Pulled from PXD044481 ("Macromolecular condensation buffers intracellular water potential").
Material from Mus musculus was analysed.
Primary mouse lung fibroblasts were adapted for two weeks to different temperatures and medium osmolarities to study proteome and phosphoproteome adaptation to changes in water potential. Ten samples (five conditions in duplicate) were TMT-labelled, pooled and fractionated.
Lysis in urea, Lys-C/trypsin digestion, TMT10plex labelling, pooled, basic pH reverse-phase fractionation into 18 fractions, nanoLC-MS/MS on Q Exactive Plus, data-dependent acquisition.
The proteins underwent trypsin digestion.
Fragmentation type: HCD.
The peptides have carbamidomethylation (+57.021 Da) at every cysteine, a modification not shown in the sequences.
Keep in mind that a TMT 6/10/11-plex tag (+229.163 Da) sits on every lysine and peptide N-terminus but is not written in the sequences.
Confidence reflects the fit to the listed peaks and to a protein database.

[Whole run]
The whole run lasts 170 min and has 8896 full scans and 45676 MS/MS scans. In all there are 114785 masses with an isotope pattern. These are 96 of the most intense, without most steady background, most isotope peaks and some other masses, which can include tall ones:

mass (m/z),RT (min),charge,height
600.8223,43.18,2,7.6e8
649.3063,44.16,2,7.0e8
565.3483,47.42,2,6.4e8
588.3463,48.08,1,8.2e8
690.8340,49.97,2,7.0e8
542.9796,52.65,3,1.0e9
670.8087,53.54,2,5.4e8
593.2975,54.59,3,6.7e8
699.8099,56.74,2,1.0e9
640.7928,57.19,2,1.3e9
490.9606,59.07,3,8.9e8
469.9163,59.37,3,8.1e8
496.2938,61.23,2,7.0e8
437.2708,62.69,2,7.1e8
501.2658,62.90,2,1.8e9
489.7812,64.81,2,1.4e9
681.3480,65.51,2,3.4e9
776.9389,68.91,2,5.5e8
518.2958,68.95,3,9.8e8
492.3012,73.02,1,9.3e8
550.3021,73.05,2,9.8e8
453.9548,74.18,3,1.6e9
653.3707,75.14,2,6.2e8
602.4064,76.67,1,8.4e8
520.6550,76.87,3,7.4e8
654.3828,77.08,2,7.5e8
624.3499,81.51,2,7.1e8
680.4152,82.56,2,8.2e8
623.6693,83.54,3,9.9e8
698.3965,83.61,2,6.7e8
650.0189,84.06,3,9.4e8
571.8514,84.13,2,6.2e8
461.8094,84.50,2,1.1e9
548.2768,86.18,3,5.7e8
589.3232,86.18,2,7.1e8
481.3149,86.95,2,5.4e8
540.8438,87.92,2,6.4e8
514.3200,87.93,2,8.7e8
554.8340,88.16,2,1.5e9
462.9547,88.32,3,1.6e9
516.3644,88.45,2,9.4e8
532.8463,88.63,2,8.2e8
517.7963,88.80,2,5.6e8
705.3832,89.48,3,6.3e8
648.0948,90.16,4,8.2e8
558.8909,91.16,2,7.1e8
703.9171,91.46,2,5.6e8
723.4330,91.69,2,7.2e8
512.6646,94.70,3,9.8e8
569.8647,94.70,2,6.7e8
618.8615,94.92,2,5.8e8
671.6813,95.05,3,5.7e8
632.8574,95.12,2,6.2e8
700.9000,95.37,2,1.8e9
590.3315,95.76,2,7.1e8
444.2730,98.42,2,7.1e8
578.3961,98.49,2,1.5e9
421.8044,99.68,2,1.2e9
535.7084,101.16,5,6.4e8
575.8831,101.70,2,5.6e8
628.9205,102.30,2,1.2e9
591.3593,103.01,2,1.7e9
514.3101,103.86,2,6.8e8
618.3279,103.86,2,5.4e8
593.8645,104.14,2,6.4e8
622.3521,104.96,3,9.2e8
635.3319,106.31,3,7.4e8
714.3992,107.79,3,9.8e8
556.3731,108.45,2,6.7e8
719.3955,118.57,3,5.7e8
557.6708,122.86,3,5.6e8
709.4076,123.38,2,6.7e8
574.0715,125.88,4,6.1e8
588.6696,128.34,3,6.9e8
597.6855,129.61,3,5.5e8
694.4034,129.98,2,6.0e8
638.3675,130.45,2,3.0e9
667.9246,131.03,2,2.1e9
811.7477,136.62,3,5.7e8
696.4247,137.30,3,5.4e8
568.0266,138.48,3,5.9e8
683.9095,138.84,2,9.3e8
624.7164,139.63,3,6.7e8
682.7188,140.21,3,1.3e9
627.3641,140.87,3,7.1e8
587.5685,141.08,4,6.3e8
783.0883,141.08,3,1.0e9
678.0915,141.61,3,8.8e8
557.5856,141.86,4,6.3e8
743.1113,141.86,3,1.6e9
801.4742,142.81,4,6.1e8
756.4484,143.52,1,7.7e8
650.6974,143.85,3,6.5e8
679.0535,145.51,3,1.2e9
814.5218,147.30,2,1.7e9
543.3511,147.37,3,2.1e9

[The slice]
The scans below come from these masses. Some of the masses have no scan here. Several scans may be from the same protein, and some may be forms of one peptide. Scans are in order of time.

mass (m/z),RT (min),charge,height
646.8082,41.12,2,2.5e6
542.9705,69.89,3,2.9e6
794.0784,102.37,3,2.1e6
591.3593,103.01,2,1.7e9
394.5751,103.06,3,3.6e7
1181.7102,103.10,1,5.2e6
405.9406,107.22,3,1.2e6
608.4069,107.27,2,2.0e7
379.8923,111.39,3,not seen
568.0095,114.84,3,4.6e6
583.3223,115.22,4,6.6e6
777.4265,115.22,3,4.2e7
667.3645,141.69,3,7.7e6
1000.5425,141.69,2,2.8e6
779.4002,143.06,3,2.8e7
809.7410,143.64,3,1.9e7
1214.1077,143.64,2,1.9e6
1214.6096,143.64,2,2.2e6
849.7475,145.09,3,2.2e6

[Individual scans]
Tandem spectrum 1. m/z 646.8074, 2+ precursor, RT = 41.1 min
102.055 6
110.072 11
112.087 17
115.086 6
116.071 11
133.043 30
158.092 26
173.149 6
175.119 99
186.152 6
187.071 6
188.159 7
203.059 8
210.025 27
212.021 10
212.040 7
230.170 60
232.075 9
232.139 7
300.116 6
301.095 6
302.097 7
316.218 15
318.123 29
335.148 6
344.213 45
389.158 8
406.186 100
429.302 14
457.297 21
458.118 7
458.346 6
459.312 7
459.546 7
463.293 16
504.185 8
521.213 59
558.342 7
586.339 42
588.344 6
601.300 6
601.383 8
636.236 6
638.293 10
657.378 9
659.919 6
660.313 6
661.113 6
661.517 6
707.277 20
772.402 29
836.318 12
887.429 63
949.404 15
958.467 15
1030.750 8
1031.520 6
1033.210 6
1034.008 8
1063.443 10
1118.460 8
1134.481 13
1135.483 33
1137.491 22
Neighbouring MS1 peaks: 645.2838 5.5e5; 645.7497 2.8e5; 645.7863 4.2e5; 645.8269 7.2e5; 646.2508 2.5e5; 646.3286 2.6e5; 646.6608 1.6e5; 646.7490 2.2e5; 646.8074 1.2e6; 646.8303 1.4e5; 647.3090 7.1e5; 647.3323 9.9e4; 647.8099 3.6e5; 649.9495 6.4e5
ID: NLEADDACR (confident)
Peaks accounted for:
102.055	immonium E
112.087	immonium R-17
133.043	immonium C(cam)
158.092	y1-17
175.119	y1
187.071	internal-AD
230.170	whole tag
232.075	internal-AC
302.097	internal-ADD
316.218	a1
318.123	y2-17
335.148	y2
344.213	b1
389.158	y3-17
406.186	y3
429.302	a2
457.297	b2
504.185	y4-17
521.213	y4
558.342	a3
586.339	b3
636.236	y5
638.293	precursor-17^2+
657.378	b4
707.277	y6
772.402	b5
836.318	y7
887.429	b6
949.404	y8
958.467	b7

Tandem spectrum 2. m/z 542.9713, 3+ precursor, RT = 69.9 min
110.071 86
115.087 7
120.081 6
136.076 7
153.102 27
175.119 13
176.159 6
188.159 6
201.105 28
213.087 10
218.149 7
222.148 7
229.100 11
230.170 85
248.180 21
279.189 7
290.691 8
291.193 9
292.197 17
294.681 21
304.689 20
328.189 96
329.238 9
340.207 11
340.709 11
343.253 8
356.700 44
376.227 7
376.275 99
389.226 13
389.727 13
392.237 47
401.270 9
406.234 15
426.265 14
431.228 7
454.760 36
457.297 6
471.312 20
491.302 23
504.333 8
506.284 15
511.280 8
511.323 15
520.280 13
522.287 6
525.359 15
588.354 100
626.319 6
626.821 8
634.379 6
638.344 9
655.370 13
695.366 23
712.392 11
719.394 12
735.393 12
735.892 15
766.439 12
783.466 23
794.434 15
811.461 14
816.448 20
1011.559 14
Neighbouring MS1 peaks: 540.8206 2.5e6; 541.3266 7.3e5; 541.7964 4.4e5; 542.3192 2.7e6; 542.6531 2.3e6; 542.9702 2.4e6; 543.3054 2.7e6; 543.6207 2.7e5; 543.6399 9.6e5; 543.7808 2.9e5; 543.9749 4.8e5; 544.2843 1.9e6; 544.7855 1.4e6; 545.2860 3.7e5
ID: GRPDGVPMPDK (confident)
Peaks accounted for:
201.105	internal-PM-28
213.087	internal-PD
222.148	b2^2+
229.100	internal-PM
230.170	whole tag
294.681	y3^2+
328.189	b4^2+
356.700	b5^2+
376.275	y1
406.234	b6^2+
426.265	b2-17
454.760	b7^2+
491.302	y2
511.280	b8-18^2+
520.280	b8^2+
588.354	y3
626.319	b10^2+
626.821	b10^2+ iso1
638.344	b4-17
655.370	b4
695.366	b5-17
712.392	b5
719.394	y4
783.466	a6
794.434	b6-17
811.461	b6
816.448	y5

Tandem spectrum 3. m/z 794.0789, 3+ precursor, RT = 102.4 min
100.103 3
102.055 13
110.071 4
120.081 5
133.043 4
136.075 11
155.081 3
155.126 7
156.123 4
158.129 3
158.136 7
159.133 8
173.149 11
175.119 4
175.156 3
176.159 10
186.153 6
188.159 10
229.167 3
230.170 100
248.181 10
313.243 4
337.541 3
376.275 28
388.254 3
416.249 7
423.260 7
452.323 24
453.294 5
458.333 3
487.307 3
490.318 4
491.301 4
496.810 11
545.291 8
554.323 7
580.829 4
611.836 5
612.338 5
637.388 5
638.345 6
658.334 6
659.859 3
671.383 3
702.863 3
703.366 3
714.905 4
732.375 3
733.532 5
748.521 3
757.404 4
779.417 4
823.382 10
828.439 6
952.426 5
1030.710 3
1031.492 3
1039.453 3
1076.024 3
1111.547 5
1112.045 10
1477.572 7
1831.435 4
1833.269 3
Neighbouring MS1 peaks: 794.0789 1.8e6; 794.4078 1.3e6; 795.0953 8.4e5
ID: WEYDESYCDAVKK (fairly confident)
Peaks accounted for:
102.055	immonium E
133.043	immonium C(cam)
136.075	immonium Y
230.170	whole tag
376.275	y1
388.254	a1
416.249	b1
452.323	y4^2+
545.291	b2
671.383	y7^2+
714.905	y8^2+
733.532	y2
779.417	y9^2+
823.382	b4
952.426	b5
1039.453	b6
1477.572	b9

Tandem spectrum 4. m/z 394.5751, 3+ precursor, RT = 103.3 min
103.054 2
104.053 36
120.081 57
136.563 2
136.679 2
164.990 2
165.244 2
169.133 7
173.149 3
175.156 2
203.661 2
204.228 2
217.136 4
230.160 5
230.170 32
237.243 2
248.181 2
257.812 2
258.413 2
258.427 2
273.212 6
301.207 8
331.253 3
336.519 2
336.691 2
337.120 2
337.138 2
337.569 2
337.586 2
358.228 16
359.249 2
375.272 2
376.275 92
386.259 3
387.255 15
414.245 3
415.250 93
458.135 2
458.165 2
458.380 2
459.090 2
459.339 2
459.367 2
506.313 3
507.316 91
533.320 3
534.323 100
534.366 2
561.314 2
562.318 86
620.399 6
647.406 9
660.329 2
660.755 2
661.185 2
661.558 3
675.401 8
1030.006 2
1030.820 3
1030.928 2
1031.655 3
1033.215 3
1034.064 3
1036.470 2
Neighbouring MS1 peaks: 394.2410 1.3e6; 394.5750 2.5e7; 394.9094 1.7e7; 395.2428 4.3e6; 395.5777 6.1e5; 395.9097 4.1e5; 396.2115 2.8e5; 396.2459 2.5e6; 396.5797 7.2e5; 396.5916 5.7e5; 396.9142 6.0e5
ID: AGGFLMK (confident)
Peaks accounted for:
104.053	immonium M
120.081	immonium F
230.170	whole tag
273.212	a1
301.207	b1
358.228	b2
359.249	y1-17
376.275	y1
387.255	a3
415.250	b3
507.316	y2
534.323	a4
562.318	b4
620.399	y3
647.406	a5
675.401	b5

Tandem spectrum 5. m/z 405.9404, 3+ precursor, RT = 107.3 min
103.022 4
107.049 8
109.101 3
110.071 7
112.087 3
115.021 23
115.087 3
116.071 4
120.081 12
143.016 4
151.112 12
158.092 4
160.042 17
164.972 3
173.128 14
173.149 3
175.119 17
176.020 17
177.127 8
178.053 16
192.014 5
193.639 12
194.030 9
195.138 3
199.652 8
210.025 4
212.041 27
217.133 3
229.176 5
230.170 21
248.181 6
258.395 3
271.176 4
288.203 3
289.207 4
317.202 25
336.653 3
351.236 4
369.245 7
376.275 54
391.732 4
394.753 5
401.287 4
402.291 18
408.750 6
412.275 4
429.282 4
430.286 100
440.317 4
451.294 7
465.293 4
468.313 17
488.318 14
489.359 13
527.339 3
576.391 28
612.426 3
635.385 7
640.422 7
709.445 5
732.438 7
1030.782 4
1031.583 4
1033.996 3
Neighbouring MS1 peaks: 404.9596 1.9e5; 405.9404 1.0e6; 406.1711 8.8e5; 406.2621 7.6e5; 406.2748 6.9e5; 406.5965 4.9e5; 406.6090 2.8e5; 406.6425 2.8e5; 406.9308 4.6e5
ID: SIPLSIK (confident)
Peaks accounted for:
230.170	whole tag
289.207	a1
317.202	b1
376.275	y1
402.291	a2
412.275	b2-18
430.286	b2
489.359	y2
527.339	b3
576.391	y3
612.426	a4
640.422	b4
709.445	b5-18
Likely co-fragmented peptide: RVPFSLLR/3 at m/z 406.26, with y1 175.119, y2 288.203, y3 401.287, y4 488.318, y5 635.385, y6 732.438

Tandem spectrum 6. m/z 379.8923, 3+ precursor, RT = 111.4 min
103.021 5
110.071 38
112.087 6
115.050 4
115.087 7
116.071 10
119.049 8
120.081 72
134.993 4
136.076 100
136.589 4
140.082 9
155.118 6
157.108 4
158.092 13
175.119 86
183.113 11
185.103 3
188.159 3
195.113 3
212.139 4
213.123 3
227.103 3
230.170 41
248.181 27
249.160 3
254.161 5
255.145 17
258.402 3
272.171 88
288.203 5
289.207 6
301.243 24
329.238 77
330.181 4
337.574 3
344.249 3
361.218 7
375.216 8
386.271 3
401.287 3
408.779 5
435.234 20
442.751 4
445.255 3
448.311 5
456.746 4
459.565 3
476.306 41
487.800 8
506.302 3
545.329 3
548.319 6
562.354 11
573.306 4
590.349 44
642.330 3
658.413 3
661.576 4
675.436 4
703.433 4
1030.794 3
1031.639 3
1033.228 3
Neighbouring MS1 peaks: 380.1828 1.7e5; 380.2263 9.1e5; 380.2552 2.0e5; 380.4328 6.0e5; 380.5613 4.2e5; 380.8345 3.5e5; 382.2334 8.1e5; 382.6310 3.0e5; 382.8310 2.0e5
ID: VFNLYPR (confident)
Peaks accounted for:
112.087	immonium R-17
120.081	immonium F
136.076	immonium Y
136.589	y2^2+
157.108	y1-18
158.092	y1-17
175.119	y1
230.170	whole tag
254.161	y2-18
255.145	y2-17
272.171	y2
301.243	a1
329.238	b1
435.234	y3
448.311	a2
476.306	b2
548.319	y4
562.354	a3
590.349	b3
675.436	a4
703.433	b4

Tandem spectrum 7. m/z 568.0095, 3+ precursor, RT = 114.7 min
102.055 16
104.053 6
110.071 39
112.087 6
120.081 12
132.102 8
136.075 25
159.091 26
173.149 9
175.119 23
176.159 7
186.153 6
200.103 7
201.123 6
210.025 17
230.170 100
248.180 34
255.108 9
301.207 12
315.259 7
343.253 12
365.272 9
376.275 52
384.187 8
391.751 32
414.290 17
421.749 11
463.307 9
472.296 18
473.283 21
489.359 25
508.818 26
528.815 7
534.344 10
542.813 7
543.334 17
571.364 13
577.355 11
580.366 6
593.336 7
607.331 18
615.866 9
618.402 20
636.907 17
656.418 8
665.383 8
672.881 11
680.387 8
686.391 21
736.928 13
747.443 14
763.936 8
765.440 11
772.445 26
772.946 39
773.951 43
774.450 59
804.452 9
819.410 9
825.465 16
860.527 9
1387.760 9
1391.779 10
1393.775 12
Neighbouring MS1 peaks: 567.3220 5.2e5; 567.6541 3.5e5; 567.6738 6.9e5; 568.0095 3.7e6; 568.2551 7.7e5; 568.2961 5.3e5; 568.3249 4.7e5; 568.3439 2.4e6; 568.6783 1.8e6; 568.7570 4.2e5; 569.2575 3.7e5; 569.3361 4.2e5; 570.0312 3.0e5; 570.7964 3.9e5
ID: LEVDRLEELK (confident)
Peaks accounted for:
102.055	immonium E
112.087	immonium R-17
230.170	whole tag
315.259	a1
343.253	b1
376.275	y1
421.749	b5^2+
472.296	b2
489.359	y2
508.818	y6^2+
542.813	b7^2+
571.364	b3
607.331	b8^2+
615.866	y8^2+
618.402	y3
680.387	y9^2+
686.391	b4
747.443	y4
825.465	b5-17
860.527	y5

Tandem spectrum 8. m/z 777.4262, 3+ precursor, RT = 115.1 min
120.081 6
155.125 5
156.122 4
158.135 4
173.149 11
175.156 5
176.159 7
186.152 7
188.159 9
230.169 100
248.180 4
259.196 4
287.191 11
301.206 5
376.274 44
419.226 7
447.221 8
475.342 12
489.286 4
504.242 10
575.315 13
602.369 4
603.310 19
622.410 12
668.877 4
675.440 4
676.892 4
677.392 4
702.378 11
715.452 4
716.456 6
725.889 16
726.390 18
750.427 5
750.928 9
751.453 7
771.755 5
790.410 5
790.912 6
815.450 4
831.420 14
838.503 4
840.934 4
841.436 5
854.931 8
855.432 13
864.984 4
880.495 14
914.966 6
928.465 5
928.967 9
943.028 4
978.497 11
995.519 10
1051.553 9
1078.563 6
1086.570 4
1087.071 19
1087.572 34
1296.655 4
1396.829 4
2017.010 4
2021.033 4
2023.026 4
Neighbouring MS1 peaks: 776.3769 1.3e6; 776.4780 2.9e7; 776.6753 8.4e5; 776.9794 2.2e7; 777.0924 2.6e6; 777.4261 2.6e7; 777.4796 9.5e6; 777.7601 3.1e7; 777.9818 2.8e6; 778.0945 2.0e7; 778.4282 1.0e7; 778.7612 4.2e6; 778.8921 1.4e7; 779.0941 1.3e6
ID: GCGVVEFKDEEFVK (confident)
Peaks accounted for:
120.081	immonium F
230.169	whole tag
259.196	a1
287.191	b1
376.274	y1
419.226	a2
447.221	b2
475.342	y2
504.242	b3
575.315	a4
603.310	b4
622.410	y3
676.892	y7^2+
677.392	y7^2+ iso1
702.378	b5
725.889	b9^2+
726.390	b9^2+ iso1
750.427	y8^2+
751.453	y4
771.755	precursor-17^3+
790.410	b10^2+
790.912	b10^2+ iso1
831.420	b6
854.931	b11^2+
855.432	b11^2+ iso1
880.495	y5
928.465	b12^2+
928.967	b12^2+ iso1
978.497	b7
995.519	y6

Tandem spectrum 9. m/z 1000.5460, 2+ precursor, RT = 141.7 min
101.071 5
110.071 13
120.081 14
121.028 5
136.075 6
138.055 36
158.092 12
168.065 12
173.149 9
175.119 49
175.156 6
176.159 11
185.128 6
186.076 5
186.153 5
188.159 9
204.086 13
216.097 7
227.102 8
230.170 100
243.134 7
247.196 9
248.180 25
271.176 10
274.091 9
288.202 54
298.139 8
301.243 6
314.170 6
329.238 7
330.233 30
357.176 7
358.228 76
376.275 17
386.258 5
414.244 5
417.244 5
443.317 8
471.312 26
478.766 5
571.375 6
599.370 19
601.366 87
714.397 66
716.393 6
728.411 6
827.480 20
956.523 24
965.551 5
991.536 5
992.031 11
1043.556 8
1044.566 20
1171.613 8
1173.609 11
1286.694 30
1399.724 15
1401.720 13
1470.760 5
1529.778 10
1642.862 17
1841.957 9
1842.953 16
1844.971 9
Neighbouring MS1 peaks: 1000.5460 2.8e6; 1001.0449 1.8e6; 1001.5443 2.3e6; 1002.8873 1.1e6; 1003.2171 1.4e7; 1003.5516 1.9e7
ID: QLQDIESQLDALELR (confident)
Peaks accounted for:
101.071	immonium Q
158.092	y1-17
175.119	y1
185.128	internal-AL
216.097	internal-SQ
230.170	whole tag
243.134	internal-IE
271.176	y2-17
288.202	y2
314.170	internal-ALE
330.233	a1
357.176	internal-LQD
358.228	b1
417.244	y3
443.317	a2
471.312	b2
571.375	a3
599.370	b3
601.366	y5
714.397	b4
716.393	y6
827.480	b5
956.523	b6
991.536	precursor-18^2+
992.031	precursor-17^2+
1043.556	b7
1044.566	y9
1171.613	b8
1173.609	y10
1286.694	y11
1399.724	b10
1401.720	y12
1470.760	b11
1529.778	y13
1642.862	y14

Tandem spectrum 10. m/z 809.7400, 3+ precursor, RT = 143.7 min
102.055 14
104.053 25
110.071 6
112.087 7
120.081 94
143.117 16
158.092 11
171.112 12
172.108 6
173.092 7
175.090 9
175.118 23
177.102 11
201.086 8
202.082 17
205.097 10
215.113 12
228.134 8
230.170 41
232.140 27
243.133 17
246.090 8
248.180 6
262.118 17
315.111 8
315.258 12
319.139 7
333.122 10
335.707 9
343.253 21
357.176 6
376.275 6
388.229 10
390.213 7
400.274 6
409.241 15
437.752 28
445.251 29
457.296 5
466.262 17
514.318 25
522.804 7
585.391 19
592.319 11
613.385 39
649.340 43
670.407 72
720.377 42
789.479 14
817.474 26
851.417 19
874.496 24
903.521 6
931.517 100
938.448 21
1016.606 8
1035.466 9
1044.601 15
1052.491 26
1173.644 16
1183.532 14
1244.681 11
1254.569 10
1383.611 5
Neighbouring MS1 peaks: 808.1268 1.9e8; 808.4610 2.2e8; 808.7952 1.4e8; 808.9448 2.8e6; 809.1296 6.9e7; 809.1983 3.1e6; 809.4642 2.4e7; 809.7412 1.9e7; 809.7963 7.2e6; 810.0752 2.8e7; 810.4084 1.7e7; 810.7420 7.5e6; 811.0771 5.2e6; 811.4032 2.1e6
ID: IGGGVGFGGLEAMNSMAGFGGVGR (confident)
Peaks accounted for:
102.055	immonium E
104.053	immonium M
112.087	immonium R-17
120.081	immonium F
143.117	internal-GL-28
158.092	y1-17
171.112	internal-GL
173.092	internal-EA-28
175.118	y1
177.102	internal-GF-28
201.086	internal-EA
202.082	internal-NS
205.097	internal-GF
215.113	y2-17
228.134	internal-GGL
230.170	whole tag
232.140	y2
243.133	internal-LE
246.090	internal-MN
262.118	internal-GFG
315.111	internal-MNS-18
315.258	a1
319.139	internal-GFGG
333.122	internal-MNS
343.253	b1
357.176	internal-GGLE
388.229	y4
400.274	b2
445.251	y5
457.296	b3
514.318	b4
585.391	a5
592.319	y6
613.385	b5
649.340	y7
670.407	b6
720.377	y8
789.479	a7
817.474	b7
851.417	y9
874.496	b8
903.521	a9
931.517	b9
938.448	y10
1016.606	a10
1035.466	y11-17
1044.601	b10
1052.491	y11
1173.644	b11
1183.532	y12
1244.681	b12
1254.569	y13
1383.611	y14

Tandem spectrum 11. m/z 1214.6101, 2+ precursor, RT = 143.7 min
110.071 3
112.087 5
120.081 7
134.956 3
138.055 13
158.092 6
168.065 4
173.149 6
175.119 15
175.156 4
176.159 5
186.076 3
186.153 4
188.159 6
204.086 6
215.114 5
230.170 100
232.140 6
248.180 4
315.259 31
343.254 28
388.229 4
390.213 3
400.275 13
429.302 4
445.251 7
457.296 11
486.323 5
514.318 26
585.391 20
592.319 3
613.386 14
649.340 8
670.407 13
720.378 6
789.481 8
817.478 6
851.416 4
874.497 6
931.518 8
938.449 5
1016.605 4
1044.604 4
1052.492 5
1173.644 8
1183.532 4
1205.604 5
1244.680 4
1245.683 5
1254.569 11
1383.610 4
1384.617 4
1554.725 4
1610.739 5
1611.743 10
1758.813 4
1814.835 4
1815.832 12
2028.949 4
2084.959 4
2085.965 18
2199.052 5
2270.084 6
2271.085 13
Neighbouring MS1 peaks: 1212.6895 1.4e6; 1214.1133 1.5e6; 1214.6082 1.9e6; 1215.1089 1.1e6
ID: IGGGVGFGGLEAMNSMAGFGGVGR picked at isotope +1 (confident)
Peaks accounted for:
112.087	immonium R-17
120.081	immonium F
158.092	y1-17
175.119	y1
215.114	y2-17
230.170	whole tag
232.140	y2
315.259	a1
343.254	b1
388.229	y4
400.275	b2
429.302	a3
445.251	y5
457.296	b3
486.323	a4
514.318	b4
585.391	a5
592.319	y6
613.386	b5
649.340	y7
670.407	b6
720.378	y8
789.481	a7
817.478	b7
851.416	y9
874.497	b8
931.518	b9
938.449	y10
1016.605	a10
1044.604	b10
1052.492	y11
1173.644	b11
1183.532	y12
1205.604	precursor-17^2+
1244.680	b12
1245.683	b12 iso1
1254.569	y13
1383.610	y14
1384.617	y14 iso1
1610.739	y17
1611.743	y17 iso1
1814.835	y19
1815.832	y19 iso1
2084.959	y23
2085.965	y23 iso1

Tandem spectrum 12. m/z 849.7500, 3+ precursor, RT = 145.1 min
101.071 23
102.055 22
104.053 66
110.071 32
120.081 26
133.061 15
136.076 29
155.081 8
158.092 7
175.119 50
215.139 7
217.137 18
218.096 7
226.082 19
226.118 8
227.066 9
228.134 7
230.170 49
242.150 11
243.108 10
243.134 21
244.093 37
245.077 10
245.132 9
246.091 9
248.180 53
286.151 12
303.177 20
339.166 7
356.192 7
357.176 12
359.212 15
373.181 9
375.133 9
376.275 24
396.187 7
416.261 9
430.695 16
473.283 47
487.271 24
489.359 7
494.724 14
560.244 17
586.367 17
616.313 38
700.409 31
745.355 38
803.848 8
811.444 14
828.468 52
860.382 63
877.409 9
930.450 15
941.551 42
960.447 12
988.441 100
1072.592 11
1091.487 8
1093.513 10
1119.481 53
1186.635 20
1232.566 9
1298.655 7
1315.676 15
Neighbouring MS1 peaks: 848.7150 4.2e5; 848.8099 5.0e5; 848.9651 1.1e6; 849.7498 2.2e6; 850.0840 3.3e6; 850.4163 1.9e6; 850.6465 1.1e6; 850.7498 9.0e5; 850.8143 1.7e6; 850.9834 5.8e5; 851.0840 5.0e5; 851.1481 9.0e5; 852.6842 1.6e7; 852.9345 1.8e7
ID: EQEEDQMLENMIQNLGLQR (confident)
Peaks accounted for:
101.071	immonium Q
102.055	immonium E
104.053	immonium M
158.092	y1-17
175.119	y1
215.139	internal-LE-28
217.137	internal-ML-28
218.096	internal-NM-28
227.066	internal-ED-18
228.134	internal-NL
230.170	whole tag
242.150	internal-IQ
243.108	internal-QN
243.134	internal-LE
244.093	internal-DQ
245.077	internal-ED
245.132	internal-ML
246.091	internal-NM
286.151	y2-17
303.177	y2
339.166	internal-LEN-18
356.192	internal-IQN
357.176	internal-LEN
359.212	b1
375.133	internal-DQM
416.261	y3
473.283	y4
487.271	b2
586.367	y5
616.313	b3
700.409	y6
745.355	b4
811.444	y7-17
828.468	y7
860.382	b5
941.551	y8
960.447	a6
988.441	b6
1072.592	y9
1091.487	a7
1119.481	b7
1186.635	y10
1232.566	b8
1298.655	y11-17
1315.676	y11

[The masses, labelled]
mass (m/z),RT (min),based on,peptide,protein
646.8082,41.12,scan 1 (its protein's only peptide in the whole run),NLEADDACR,Llgl1 (rests on one peptide)
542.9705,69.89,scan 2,GRPDGVPMPDK,Pgk1
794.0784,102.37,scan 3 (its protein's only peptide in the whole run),WEYDESYCDAVKK,Fam20b (rests on one peptide)
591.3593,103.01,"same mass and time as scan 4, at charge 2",AGGFLMK,Pgk1
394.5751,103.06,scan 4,AGGFLMK,Pgk1
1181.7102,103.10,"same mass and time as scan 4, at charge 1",AGGFLMK,Pgk1
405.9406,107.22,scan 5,SIPLSIK,Ube2o
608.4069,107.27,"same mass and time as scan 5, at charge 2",SIPLSIK,Ube2o
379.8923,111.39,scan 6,VFNLYPR,Dpysl2
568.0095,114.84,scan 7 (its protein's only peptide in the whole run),LEVDRLEELK,Prc1 (rests on one peptide)
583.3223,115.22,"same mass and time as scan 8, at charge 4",GCGVVEFKDEEFVK,Myef2
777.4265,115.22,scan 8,GCGVVEFKDEEFVK,Myef2
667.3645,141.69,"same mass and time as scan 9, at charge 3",QLQDIESQLDALELR,Micall2
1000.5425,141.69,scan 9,QLQDIESQLDALELR,Micall2
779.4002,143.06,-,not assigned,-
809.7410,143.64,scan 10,IGGGVGFGGLEAMNSMAGFGGVGR,Myef2
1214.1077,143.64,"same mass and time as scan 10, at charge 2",IGGGVGFGGLEAMNSMAGFGGVGR,Myef2
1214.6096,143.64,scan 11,IGGGVGFGGLEAMNSMAGFGGVGR picked at isotope +1,Myef2
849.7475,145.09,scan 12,EQEEDQMLENMIQNLGLQR,Micall2

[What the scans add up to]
- Scans 2 and 4: 2 peptides of Phosphoglycerate kinase 1 (Pgk1, P09411). These scans cover residues 65-75 and 185-191 of its 417 residues.
- Scans 8, 10 and 11: 2 peptides of Myelin expression factor 2 (Myef2, Q8C854). These scans cover residues 133-146 and 368-391 of its 591 residues.
- Scans 9 and 12: 2 peptides of MICAL-like protein 2 (Micall2, Q3TN34). These scans cover residues 849-863 and 971-989 of its 1009 residues.